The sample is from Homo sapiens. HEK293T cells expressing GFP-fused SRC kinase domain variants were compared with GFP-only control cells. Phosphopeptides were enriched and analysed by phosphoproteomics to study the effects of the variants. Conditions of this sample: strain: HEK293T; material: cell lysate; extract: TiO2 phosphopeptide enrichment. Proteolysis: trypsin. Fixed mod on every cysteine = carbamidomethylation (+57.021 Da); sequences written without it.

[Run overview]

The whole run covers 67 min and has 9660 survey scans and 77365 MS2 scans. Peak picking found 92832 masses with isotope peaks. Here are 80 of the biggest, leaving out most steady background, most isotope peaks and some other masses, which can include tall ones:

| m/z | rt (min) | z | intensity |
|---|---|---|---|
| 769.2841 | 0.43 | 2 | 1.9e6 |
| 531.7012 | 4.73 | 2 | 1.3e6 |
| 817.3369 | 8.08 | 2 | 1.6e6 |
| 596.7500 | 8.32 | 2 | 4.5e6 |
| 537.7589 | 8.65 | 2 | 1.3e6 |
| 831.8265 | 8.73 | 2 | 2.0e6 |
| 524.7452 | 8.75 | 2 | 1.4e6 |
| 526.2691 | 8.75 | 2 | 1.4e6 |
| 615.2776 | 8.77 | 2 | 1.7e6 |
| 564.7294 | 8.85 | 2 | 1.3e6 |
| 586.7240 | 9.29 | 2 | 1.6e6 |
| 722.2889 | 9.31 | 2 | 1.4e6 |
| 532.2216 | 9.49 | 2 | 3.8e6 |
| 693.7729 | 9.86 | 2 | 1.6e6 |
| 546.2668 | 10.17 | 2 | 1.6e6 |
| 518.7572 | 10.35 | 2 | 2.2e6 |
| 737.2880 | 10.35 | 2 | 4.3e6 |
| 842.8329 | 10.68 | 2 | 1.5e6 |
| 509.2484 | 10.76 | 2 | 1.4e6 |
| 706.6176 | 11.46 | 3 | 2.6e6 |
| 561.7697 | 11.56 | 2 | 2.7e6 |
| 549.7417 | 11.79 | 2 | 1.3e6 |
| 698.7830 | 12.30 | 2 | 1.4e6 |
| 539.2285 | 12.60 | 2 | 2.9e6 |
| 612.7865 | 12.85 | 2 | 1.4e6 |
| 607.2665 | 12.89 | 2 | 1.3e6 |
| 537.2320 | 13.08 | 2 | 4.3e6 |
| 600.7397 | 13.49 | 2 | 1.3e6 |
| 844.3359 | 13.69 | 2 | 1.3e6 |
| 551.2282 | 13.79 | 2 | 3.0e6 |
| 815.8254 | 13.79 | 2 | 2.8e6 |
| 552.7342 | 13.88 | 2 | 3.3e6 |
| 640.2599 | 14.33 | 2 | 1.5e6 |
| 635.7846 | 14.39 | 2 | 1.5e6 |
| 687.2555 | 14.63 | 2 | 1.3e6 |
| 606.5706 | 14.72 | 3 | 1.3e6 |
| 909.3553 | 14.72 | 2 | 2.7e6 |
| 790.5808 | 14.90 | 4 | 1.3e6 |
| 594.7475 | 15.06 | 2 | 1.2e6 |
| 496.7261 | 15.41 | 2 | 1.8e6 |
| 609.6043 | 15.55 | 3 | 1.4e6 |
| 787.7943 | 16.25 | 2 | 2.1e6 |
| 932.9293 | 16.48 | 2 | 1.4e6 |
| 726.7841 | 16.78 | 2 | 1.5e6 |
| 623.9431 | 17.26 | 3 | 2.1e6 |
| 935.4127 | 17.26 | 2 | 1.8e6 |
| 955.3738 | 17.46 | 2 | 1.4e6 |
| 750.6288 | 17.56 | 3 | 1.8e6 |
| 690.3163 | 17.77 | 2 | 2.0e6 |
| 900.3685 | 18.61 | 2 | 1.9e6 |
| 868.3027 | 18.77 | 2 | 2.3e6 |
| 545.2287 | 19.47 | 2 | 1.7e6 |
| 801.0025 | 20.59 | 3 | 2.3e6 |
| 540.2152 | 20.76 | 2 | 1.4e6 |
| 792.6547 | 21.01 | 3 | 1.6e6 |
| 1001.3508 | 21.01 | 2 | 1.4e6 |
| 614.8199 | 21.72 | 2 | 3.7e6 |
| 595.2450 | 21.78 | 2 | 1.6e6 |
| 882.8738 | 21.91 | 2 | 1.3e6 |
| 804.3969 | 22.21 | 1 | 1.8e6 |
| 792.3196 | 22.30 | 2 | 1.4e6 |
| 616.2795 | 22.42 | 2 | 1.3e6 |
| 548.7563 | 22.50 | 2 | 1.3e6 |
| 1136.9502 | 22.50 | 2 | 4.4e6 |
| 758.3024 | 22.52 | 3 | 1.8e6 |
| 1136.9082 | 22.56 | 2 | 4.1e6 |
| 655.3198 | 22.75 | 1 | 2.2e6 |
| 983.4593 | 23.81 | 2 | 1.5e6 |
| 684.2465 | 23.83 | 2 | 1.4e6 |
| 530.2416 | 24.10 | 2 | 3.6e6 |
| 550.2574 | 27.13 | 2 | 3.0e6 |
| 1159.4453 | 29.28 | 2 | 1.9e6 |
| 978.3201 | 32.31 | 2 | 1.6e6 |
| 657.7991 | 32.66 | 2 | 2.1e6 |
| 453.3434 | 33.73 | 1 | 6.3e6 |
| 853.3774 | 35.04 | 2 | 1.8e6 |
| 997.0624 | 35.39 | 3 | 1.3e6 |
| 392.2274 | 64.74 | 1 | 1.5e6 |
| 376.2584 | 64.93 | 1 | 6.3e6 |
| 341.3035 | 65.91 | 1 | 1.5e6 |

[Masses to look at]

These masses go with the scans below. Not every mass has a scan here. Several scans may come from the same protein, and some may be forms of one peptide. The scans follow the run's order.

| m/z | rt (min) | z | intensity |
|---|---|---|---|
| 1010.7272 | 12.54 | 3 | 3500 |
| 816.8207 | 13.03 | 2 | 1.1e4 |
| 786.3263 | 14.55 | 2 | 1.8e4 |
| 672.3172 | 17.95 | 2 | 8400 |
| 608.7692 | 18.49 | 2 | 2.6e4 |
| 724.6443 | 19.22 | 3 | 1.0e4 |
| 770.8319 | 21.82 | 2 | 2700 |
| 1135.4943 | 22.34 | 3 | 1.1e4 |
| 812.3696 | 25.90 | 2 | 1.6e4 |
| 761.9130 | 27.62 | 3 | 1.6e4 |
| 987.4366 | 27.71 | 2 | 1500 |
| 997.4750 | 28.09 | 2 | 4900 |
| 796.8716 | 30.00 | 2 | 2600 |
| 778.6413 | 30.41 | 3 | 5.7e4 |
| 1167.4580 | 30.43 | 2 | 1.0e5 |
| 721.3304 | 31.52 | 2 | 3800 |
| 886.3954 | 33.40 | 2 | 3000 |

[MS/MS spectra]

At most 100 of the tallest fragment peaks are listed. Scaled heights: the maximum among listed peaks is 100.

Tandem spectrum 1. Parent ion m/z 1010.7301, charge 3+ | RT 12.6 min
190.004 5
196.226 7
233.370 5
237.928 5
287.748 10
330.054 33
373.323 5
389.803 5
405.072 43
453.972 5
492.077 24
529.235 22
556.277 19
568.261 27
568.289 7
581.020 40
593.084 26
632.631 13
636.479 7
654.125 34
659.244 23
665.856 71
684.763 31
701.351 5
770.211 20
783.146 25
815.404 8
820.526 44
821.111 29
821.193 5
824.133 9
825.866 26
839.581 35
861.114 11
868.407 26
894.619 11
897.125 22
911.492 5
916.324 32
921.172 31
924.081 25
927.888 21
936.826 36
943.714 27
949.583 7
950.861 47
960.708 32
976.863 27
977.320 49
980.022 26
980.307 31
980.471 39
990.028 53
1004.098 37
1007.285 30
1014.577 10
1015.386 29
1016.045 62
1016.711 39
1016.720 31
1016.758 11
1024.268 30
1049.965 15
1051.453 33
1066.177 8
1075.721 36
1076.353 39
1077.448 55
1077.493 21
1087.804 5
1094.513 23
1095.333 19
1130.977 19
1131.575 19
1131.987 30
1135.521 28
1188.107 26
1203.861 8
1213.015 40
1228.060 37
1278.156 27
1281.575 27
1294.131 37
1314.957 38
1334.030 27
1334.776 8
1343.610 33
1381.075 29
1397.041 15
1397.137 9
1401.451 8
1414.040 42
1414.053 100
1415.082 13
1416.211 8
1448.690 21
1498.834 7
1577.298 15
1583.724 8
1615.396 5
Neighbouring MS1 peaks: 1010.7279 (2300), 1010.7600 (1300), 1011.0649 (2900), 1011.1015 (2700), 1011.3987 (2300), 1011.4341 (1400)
Assignment: none found

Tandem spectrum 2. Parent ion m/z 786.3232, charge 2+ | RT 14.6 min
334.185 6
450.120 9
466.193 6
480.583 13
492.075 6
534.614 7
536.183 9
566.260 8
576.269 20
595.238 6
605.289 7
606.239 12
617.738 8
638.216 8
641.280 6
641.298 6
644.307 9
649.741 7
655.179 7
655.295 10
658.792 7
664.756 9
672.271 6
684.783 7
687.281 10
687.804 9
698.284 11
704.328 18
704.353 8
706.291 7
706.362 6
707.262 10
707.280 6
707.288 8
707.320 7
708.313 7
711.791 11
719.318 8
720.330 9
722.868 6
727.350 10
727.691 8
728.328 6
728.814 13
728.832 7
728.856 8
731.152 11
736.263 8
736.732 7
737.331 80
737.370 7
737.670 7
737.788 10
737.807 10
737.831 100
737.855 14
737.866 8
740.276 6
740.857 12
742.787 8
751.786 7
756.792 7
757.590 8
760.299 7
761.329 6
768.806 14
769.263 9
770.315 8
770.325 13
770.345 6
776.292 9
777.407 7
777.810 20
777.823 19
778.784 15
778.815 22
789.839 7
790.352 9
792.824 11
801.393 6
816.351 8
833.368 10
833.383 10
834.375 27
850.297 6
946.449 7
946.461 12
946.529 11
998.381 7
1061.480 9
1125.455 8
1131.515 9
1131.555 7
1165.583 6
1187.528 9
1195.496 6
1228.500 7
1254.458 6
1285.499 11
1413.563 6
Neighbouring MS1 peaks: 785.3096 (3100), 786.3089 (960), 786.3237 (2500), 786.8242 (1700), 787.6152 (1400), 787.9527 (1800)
Assignment: ASQGS(+79.97)DLEQNEASR
Match probability: 0.98
Peak annotations: 576.27 y(5) | 606.24 y(10)-NH3 2+ | 641.30 b(7)-H3PO4 | 698.28 y(12)-H2O 2+ | 704.33 y(6) | 707.29 y(12) 2+ | 737.33 prec-H3PO4 2+ | 770.33 b(8)-H3PO4 | 777.81 prec-NH3 2+ | 816.35 y(7)-NH3 | 833.37 y(7) | 850.30 b(8)-H2O | 946.46 y(8) | 1061.48 y(9) | 1187.53 y(11)-H3PO4 | 1228.50 y(10) | 1285.50 y(11) | 1413.56 y(12)

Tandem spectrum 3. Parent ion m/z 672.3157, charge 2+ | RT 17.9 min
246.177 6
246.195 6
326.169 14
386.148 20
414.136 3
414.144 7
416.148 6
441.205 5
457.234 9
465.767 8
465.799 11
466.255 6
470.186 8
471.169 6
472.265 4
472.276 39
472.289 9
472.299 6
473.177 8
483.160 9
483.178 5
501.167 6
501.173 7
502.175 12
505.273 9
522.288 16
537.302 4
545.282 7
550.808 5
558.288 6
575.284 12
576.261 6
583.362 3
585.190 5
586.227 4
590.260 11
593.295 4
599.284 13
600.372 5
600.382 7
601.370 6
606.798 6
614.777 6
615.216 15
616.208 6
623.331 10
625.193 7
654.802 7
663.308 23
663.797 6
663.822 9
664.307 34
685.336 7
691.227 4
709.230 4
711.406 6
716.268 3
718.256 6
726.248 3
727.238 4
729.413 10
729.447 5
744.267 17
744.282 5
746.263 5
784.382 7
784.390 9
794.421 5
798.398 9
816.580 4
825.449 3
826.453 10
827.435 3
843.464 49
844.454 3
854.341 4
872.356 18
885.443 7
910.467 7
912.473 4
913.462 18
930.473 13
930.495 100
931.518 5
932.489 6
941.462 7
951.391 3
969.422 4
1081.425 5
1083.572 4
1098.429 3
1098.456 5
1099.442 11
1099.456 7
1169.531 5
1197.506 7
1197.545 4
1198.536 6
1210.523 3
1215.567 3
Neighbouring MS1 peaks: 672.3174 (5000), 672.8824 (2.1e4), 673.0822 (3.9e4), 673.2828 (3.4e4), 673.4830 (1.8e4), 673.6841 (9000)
Assignment: Y(+79.97)GISNEKPEVK
Match probability: 0.99
Peak annotations: 246.18 y(2) | 326.17 int. PEV | 386.15 a(3) | 414.14 b(3) | 457.23 y(8)-NH3 2+ | 472.28 y(4) | 473.18 a(4) | 483.16 b(4)-H2O | 501.17 b(4) | 522.29 y(9) 2+ | 550.81 y(10) 2+ | 590.26 b(10)-H2O 2+ | 600.37 y(5) | 615.22 b(5) | 623.33 prec-H3PO4 2+ | 663.31 prec-H2O 2+ | 663.80 prec-NH3 2+ | 711.41 y(6)-H2O | 716.27 a(6) | 726.25 b(6)-H2O | 727.24 b(6)-NH3 | 729.41 y(6) | 744.27 b(6) | 825.45 y(7)-H2O | 843.46 y(7) | 854.34 b(7)-H2O | 872.36 b(7) | 912.47 y(8)-H2O | 913.46 y(8)-NH3 | 930.50 y(8) | 951.39 b(8)-H2O | 969.42 b(8) | 1081.43 b(9)-NH3 | 1083.57 y(10)-NH3 | 1098.46 b(9) | 1169.53 a(10) | 1197.51 b(10)

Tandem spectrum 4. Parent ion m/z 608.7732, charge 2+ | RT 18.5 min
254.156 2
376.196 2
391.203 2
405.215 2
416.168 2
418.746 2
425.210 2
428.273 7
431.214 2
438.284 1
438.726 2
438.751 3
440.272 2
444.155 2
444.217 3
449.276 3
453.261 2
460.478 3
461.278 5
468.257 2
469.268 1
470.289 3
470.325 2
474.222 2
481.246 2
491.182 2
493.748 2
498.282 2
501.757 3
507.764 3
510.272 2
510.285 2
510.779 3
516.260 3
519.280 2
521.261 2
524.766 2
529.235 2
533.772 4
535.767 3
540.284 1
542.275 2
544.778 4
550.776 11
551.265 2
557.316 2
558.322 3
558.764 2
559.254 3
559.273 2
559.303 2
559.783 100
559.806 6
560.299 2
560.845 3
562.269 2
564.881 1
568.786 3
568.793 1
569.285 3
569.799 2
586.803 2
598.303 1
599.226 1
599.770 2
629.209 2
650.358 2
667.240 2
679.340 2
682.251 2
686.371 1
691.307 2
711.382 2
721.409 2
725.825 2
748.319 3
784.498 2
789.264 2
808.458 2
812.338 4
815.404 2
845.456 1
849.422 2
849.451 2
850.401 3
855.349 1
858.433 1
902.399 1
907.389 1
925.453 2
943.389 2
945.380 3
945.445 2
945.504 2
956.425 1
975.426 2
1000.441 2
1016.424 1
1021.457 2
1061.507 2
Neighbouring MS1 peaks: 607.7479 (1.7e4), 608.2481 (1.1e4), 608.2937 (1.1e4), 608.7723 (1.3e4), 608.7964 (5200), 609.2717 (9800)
Assignment: SLS(+79.97)YEEPRR
Match probability: 0.70
Lower-ranked matches: S(+79.97)LSYEEPRR 0.25
Peak annotations, assuming the first: 425.21 y(6) 2+ | 428.27 y(3) | 444.16 int. LS(+79.97)Y | 516.26 y(8)-H3PO4 2+ | 540.28 y(4)-NH3 | 557.32 y(4) | 559.78 prec-H3PO4 2+ | 599.77 prec-H2O 2+ | 686.37 y(5) | 691.31 b(6)-H3PO4 | 789.26 b(6) | 849.42 y(6) | 1016.42 y(7)

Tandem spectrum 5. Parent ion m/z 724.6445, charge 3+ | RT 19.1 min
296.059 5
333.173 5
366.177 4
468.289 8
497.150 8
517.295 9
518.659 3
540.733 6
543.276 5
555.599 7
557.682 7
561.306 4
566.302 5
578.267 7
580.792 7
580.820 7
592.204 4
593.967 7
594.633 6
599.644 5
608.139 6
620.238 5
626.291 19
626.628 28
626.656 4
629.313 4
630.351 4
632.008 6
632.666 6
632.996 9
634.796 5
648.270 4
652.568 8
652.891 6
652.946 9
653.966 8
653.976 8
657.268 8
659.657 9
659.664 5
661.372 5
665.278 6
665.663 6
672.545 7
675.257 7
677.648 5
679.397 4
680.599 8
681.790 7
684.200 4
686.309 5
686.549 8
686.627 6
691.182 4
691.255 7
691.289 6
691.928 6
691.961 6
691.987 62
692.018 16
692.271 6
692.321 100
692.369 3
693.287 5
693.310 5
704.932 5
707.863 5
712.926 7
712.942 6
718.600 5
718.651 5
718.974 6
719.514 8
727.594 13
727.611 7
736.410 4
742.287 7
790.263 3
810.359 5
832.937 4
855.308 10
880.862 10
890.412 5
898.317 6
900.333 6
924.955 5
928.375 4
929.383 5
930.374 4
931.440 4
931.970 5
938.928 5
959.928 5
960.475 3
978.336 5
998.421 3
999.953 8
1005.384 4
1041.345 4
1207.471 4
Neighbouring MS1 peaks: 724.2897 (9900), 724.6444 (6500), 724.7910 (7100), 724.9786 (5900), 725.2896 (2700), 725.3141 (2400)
Assignment: GGT(+79.97)PAGS(+79.97)ARGS(+79.97)PTRPNPPVR
Match probability: 0.70
Peak annotations: 296.06 b(3) | 366.18 b(5)-H3PO4 | 468.29 y(4) | 517.30 y(9) 2+ | 620.24 b(13)-H3PO4 2+ | 626.29 y(17) 3+ | 626.63 y(17) 3+ isotope | 629.31 y(11) 2+ | 679.40 y(6) | 686.63 y(18) 3+ | 691.99 prec-H3PO4 3+ | 692.32 prec-H3PO4 3+ isotope | 718.65 prec-H2O 3+ | 718.97 prec-NH3 3+ | 890.41 y(16) 2+ | 938.93 y(17) 2+ | 1041.35 b(11)-H3PO4

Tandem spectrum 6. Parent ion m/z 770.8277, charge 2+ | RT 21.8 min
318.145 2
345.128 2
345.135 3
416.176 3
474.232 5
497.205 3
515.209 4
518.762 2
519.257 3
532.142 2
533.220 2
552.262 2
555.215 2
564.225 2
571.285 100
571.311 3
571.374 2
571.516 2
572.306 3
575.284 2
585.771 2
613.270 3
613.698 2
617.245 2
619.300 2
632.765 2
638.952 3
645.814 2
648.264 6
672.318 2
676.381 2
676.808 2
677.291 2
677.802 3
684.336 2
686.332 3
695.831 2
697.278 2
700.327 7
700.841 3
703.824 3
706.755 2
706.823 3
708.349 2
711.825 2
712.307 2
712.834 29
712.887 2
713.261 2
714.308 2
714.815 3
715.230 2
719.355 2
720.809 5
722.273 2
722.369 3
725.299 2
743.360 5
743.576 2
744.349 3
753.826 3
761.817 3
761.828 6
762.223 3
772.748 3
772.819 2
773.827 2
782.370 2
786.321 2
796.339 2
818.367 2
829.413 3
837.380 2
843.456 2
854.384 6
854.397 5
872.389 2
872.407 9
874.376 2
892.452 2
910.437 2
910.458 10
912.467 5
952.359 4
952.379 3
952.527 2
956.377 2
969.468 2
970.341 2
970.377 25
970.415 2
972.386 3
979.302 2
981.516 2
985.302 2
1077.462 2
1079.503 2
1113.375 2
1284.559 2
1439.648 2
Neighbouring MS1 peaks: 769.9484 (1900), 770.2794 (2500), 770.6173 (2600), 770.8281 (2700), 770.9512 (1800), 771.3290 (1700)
Assignment: TSSSTS(+79.97)PLEPPSDR
Match probability: 0.85
Peak annotations: 474.23 y(4) | 533.22 b(6)-H3PO4 | 571.29 y(5) | 700.33 y(6) | 743.36 b(8)-H3PO4 | 761.83 prec-H2O 2+ | 872.41 b(9)-H3PO4 | 892.45 y(8)-H2O | 910.46 y(8) | 952.36 b(9)-H2O | 970.38 b(9) | 1077.46 y(9)

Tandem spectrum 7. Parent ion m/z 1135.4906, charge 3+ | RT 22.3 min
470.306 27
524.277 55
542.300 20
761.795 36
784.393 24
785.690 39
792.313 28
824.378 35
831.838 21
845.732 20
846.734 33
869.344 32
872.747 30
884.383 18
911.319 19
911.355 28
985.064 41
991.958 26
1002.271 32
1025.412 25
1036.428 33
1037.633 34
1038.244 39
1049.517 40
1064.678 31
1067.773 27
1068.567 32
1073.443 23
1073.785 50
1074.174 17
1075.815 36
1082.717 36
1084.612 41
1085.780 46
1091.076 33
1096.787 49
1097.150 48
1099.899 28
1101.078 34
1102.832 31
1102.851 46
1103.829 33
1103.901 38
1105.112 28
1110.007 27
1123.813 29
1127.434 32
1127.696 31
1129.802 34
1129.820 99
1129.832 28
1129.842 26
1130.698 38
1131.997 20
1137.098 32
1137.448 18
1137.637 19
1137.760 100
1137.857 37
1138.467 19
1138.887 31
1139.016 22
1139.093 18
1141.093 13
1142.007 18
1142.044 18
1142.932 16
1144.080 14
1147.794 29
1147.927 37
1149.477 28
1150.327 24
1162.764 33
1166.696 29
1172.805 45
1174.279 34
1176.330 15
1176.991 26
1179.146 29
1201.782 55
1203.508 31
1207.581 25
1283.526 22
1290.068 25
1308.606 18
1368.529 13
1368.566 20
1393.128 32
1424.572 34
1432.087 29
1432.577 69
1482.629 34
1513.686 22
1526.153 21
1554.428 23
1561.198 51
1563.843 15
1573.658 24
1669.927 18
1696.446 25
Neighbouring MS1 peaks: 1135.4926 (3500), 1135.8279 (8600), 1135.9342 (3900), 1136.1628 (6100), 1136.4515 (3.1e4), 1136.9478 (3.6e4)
Assignment: NAVASVQNGPGGGPSSSSIGSASKSDES(+79.97)STEETDK
Match probability: 0.25
Lower-ranked matches: NAVASVQNGPGGGPSSSSIGSASKSDESS(+79.97)TEETDK 0.15; NAVASVQNGPGGGPSSSSIGSASKS(+79.97)DESSTEETDK 0.05; NAVASVQNGPGGGPSSSSIGSASKSDESST(+79.97)EETDK 0.05
Peak annotations, assuming the first: 524.28 b(6)-H2O | 542.30 b(6) | 761.80 y(13) 2+ | 784.39 b(8) | 824.38 b(9)-NH3 | 831.84 y(15)-H2O 2+ | 869.34 y(16) 2+ | 1049.52 b(24) 2+ | 1102.83 prec-H3PO4 3+ | 1129.82 prec-NH3 3+ | 1142.04 b(26)-NH3 2+ | 1176.99 y(23) 2+ | 1290.07 b(28)-NH3 2+ | 1432.09 y(29) 2+ | 1432.58 y(29) 2+ isotope | 1561.20 y(33)-H3PO4 2+

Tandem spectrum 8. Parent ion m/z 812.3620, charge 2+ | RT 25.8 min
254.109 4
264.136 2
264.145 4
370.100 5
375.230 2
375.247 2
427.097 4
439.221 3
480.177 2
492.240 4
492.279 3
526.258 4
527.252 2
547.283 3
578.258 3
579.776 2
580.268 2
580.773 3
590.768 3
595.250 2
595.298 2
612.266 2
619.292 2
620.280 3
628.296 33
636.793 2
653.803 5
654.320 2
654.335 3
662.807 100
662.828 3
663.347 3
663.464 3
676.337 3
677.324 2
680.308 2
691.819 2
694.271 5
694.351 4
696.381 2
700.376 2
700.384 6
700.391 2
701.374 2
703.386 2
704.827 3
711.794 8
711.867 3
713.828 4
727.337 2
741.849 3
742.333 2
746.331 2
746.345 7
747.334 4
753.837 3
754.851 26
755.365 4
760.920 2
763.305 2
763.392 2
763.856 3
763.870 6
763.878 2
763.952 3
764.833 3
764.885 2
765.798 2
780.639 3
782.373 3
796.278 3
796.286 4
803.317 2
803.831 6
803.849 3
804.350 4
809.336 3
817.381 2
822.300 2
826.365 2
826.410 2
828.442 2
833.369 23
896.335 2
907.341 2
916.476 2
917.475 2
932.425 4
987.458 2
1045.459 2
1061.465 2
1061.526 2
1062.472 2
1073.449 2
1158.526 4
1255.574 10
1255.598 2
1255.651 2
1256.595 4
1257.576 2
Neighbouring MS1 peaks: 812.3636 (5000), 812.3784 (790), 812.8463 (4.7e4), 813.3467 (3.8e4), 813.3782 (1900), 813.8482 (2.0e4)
Assignment: ISDQNAS(+79.97)GAPPMTVR
Match probability: 0.90
Peak annotations: 375.23 y(3) | 590.77 y(11) 2+ | 612.27 b(6)-NH3 | 700.38 y(6) | 796.29 b(7) | 803.85 prec-NH3 2+ | 804.35 prec-NH3 2+ isotope | 826.37 b(9)-H3PO4 | 828.44 y(8)

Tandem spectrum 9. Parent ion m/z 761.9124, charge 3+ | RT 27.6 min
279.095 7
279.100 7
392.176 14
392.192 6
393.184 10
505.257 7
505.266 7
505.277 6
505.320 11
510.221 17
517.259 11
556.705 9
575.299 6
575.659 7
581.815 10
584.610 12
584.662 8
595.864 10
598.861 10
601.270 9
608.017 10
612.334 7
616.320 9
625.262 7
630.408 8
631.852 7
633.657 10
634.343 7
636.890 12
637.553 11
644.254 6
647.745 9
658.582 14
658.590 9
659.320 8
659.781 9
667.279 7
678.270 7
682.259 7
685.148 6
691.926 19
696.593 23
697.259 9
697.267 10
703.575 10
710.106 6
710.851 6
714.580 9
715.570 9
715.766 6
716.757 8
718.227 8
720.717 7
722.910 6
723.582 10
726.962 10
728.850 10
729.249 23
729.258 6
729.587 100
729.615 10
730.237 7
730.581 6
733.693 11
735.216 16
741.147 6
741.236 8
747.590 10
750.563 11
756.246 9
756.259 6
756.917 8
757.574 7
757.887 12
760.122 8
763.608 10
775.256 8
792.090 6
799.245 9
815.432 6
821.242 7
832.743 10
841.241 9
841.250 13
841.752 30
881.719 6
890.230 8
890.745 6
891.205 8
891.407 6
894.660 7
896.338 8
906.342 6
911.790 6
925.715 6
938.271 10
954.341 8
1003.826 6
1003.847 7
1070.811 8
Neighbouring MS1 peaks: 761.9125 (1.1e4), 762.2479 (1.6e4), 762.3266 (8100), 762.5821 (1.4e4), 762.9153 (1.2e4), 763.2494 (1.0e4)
Assignment: not identified

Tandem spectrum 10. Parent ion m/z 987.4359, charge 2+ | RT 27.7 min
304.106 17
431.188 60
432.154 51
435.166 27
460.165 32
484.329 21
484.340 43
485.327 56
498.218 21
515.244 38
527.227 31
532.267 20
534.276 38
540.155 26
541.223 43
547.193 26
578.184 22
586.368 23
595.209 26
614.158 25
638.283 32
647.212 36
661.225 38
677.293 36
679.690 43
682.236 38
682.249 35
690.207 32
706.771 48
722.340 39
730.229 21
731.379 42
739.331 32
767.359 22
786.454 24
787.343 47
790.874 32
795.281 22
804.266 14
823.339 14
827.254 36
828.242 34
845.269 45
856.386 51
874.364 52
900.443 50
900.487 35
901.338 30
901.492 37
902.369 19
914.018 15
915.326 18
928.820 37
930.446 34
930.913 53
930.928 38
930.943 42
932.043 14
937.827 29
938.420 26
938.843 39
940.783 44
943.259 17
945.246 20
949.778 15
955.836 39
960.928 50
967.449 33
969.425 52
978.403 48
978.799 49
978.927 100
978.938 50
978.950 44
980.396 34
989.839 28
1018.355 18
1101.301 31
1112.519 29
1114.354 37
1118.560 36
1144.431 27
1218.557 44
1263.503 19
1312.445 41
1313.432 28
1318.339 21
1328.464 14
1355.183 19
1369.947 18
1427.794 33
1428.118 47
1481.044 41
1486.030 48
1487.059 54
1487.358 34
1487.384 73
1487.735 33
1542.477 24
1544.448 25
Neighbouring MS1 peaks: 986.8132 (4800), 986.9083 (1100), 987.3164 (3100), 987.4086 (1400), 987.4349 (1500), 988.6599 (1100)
Assignment: QVSAES(+79.97)SSSMNSNTPLVR
Match probability: 0.45
Lower-ranked matches: QVSAESSS(+79.97)SMNSNTPLVR 0.15; QVSAESS(+79.97)SSMNSNTPLVR 0.15; QVS(+79.97)AESSSSMNSNTPLVR 0.10
Peak annotations, assuming the first: 484.33 y(4) | 498.22 b(5)-NH3 | 515.24 b(5) | 682.25 b(6) | 786.45 y(7) | 900.49 y(8) | 901.49 y(8) isotope | 978.93 prec-NH3 2+ | 1118.56 y(10)

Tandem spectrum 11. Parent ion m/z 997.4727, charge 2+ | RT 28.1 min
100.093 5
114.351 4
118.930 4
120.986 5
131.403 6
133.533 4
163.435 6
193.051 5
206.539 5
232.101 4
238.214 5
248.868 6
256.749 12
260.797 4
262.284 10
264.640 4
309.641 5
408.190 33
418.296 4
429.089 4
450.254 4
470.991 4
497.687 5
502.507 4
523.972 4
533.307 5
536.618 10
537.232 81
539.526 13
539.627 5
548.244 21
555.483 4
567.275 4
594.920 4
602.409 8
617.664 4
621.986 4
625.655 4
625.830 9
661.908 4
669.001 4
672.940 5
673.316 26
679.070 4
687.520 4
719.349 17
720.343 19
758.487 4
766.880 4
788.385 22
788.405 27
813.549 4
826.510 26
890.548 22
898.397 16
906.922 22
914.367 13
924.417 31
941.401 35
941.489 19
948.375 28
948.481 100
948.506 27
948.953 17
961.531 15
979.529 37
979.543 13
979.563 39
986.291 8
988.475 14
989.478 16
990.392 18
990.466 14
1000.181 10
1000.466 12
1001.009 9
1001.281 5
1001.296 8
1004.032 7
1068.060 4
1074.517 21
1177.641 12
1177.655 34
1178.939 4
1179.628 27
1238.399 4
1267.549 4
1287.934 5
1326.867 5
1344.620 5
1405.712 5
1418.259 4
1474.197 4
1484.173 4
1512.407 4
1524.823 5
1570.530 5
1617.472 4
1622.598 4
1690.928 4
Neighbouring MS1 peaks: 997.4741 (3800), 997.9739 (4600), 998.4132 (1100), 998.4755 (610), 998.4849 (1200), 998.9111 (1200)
Assignment: (-17.03)-QPAQELS(+79.97)PTPGGTAHQALK
Match probability: 0.90
Peak annotations: 408.19 b(4) | 537.23 b(5) | 719.35 b(7)-H3PO4 | 720.34 y(14)-H2O 2+ | 914.37 b(8) | 924.42 b(18) 2+ | 948.48 prec-H3PO4 2+ | 961.53 y(10)-H2O | 979.53 y(10) | 988.48 prec-H2O 2+ | 1177.64 y(12) | 1344.62 y(13)

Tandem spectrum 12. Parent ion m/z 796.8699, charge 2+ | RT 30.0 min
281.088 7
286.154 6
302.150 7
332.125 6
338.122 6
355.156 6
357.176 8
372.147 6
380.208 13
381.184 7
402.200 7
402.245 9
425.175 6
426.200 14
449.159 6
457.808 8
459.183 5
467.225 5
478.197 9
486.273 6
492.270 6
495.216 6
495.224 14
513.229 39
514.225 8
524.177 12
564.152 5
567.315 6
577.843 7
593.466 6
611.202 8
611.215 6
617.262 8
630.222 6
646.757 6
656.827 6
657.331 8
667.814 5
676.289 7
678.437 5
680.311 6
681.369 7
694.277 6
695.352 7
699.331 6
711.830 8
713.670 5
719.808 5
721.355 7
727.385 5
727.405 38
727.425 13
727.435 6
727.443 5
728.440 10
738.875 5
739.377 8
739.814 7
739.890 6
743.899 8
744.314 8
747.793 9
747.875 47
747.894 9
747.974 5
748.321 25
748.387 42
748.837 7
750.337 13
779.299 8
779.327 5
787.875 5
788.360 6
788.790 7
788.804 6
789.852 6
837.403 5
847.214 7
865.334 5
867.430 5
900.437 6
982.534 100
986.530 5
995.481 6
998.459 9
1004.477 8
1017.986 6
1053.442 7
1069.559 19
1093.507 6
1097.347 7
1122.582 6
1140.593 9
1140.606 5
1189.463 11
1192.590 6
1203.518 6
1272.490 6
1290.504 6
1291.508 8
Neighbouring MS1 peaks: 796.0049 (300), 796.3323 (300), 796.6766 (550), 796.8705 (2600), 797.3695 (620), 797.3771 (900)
Assignment: S(+79.97)LGDASPSAPEVVGAR
Match probability: 0.90
Peak annotations: 281.09 b(2) | 286.15 y(3)-NH3 | 355.16 b(4)-H3PO4 | 357.18 int. LGDA | 402.25 y(4) | 426.20 b(5)-H3PO4 | 513.23 b(6)-H3PO4 | 524.18 b(5) | 611.20 b(6) | 656.83 y(14) 2+ | 657.33 y(14) 2+ isotope | 727.41 y(7) | 747.88 prec-H3PO4 2+ | 787.88 prec-H2O 2+ | 788.36 prec-NH3 2+ | 982.53 y(10) | 1069.56 y(11) | 1093.51 b(12)-H3PO4 | 1122.58 y(12)-H2O | 1140.61 y(12) | 1192.59 b(13)-H3PO4

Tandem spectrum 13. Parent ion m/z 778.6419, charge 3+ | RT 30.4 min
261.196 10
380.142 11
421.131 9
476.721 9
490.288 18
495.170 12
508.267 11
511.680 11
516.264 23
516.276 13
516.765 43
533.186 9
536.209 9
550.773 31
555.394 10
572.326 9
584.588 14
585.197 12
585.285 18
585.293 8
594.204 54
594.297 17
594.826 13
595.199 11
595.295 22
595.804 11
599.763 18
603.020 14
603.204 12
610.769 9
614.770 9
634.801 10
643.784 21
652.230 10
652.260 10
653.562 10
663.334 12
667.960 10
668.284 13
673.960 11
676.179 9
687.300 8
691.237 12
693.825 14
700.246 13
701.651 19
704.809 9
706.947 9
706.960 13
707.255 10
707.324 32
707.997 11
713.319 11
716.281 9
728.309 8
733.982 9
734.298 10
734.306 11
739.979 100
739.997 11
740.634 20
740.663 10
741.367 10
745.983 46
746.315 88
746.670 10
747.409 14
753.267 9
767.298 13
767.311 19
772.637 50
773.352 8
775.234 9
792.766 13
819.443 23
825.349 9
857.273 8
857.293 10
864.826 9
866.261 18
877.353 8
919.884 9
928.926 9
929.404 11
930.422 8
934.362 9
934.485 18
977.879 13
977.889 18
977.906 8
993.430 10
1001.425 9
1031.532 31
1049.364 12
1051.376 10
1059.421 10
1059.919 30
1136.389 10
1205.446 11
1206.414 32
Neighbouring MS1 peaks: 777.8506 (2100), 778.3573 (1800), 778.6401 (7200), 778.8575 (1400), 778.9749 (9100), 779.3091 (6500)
Assignment: DTYSDRS(+79.97)GSSS(+79.97)PDSEITELK
Match probability: 0.45
Lower-ranked matches: DTYSDRSGS(+79.97)SS(+79.97)PDSEITELK 0.25; DTYS(+79.97)DRSGSSS(+79.97)PDSEITELK 0.15
Peak annotations, assuming the first: 380.14 b(3) | 490.29 y(4) | 516.26 y(9) 2+ | 550.77 y(10)-H3PO4 2+ | 594.30 y(11)-H3PO4 2+ | 599.76 y(10) 2+ | 603.20 b(11)-H3PO4 2+ | 652.26 y(17) 3+ | 745.98 prec-H3PO4 3+ | 746.32 prec-H3PO4 3+ isotope | 772.64 prec-H2O 3+ | 819.44 y(7) | 857.27 b(15)-H2O 2+ | 866.26 b(15) 2+ | 934.36 y(16) 2+ | 934.49 y(8) | 977.89 y(17) 2+ | 1031.53 y(9) | 1049.36 b(9) | 1059.42 y(18) 2+ | 1136.39 b(10)

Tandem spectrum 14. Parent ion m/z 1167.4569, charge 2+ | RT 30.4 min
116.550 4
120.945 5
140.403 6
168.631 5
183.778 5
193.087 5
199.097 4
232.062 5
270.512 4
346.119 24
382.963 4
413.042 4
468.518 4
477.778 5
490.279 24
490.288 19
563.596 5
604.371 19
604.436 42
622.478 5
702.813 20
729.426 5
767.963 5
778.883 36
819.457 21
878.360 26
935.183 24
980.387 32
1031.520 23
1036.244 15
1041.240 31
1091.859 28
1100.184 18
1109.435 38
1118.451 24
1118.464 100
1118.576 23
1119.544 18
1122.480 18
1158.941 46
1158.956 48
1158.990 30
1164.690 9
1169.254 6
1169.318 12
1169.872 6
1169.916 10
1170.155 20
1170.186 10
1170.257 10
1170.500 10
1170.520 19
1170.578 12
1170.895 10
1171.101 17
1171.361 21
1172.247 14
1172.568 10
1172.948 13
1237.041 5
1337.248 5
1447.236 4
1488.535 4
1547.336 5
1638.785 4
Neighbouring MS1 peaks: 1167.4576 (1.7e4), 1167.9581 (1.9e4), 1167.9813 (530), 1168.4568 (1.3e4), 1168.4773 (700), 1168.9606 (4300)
Assignment: no confident match

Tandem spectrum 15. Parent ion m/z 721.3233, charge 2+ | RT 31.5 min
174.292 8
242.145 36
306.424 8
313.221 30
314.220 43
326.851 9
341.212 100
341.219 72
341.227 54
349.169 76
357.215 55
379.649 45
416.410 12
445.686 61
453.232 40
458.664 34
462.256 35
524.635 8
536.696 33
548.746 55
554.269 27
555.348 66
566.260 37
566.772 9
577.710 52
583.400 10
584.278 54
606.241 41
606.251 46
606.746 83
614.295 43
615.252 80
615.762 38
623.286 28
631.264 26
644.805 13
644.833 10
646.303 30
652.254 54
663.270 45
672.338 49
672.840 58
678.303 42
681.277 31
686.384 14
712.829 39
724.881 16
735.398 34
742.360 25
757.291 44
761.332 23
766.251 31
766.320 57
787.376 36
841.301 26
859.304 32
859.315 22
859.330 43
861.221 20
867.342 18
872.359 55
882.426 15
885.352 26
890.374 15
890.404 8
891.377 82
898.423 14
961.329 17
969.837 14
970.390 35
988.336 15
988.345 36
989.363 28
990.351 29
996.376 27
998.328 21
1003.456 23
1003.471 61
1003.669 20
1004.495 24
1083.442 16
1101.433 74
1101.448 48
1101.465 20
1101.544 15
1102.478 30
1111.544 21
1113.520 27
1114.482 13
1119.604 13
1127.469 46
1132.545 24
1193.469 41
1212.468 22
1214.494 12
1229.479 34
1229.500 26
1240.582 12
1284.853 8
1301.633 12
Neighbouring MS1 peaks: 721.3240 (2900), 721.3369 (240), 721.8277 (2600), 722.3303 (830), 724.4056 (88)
Assignment: VLQLEDDS(+79.97)LDSK
Match probability: 0.65
Lower-ranked matches: VLQLEDDSLDS(+79.97)K 0.25
Peak annotations, assuming the first: 313.22 a(3) | 341.22 b(3) | 349.17 y(3) | 445.69 y(8)-H3PO4 2+ | 462.26 y(4) | 566.26 y(10)-H3PO4 2+ | 606.24 y(10)-H2O 2+ | 606.75 y(10)-NH3 2+ | 615.25 y(10) 2+ | 646.30 y(6)-H3PO4 | 663.27 y(11)-NH3 2+ | 672.34 prec-H3PO4 2+ | 672.84 prec-H3PO4 2+ isotope | 761.33 y(7)-H3PO4 | 841.30 y(7)-H2O | 859.30 y(7) | 882.43 b(8)-H3PO4 | 890.37 y(8)-H3PO4 | 988.35 y(8) | 1003.46 y(9)-H3PO4 | 1083.44 y(9)-H2O | 1101.43 y(9) | 1212.47 y(10)-NH3 | 1229.50 y(10)

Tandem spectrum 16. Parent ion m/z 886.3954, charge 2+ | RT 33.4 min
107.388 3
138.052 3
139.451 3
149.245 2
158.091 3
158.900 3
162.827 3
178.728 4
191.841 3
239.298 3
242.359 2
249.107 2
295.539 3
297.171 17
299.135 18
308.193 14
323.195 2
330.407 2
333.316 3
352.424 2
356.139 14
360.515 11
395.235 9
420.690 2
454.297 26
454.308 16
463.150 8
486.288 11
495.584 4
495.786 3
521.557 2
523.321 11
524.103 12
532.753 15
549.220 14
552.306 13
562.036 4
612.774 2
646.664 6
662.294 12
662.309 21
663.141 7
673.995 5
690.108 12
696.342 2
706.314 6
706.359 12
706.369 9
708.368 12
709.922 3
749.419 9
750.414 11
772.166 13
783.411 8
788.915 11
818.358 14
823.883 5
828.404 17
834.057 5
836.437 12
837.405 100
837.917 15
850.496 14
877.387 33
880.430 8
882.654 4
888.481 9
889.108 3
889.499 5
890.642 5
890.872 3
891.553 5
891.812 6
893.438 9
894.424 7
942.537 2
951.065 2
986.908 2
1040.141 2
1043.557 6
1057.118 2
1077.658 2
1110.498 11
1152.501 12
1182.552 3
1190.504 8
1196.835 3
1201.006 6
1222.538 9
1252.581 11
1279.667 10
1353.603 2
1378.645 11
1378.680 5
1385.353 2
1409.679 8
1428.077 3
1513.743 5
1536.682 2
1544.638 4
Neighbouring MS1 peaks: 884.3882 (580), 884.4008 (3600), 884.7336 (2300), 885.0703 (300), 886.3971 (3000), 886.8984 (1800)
Assignment: RAS(+79.97)PGLSMPSSS(+79.97)PPIK
Match probability: 0.65
Lower-ranked matches: RAS(+79.97)PGLS(+79.97)MPSSSPPIK 0.10; RAS(+79.97)PGLSMPSS(+79.97)SPPIK 0.05
Peak annotations, assuming the first: 297.17 b(3)-H3PO4 | 454.30 y(4) | 523.32 y(5)-H3PO4 | 549.22 b(5) | 662.31 b(6) | 837.41 prec-H3PO4 2+ | 877.39 prec-H2O 2+ | 1110.50 y(10) | 1279.67 y(13)-H3PO4 | 1544.64 y(14)

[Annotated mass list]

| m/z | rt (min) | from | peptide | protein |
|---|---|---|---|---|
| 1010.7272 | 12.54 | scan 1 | unknown | - |
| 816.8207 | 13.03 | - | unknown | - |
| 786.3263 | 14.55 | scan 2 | ASQGS(+79.97)DLEQNEASR | SECISBP2 |
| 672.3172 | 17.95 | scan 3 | Y(+79.97)GISNEKPEVK | PAF1 |
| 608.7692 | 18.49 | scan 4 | SLS(+79.97)YEEPRR (site uncertain) | DCP1B |
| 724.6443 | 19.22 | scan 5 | GGT(+79.97)PAGS(+79.97)ARGS(+79.97)PTRPNPPVR (uncertain) | DPYSL3 (or a close relative), if the peptide is right |
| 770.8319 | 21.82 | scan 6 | TSSSTS(+79.97)PLEPPSDR | PATJ |
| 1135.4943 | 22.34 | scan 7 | NAVASVQNGPGGGPSSSSIGSASKSDES(+79.97)STEETDK (only a guess) | THOC2, if the peptide is right |
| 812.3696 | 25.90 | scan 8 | ISDQNAS(+79.97)GAPPMTVR | TBC1D22B |
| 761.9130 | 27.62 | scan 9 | unknown | - |
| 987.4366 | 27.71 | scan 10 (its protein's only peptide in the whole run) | QVSAES(+79.97)SSSMNSNTPLVR (site uncertain) | FGFR2 (or a close relative) (rests on one peptide) |
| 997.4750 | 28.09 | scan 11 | (-17.03)-QPAQELS(+79.97)PTPGGTAHQALK | CEP131 |
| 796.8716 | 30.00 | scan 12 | S(+79.97)LGDASPSAPEVVGAR | DACT3 |
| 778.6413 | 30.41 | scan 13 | DTYSDRS(+79.97)GSSS(+79.97)PDSEITELK (site uncertain) | CTPS1 |
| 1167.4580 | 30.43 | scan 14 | unknown | - |
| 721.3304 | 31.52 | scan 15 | VLQLEDDS(+79.97)LDSK (site uncertain) | WDR44 |
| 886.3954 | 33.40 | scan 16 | RAS(+79.97)PGLSMPSSS(+79.97)PPIK (site uncertain) | KLF3 |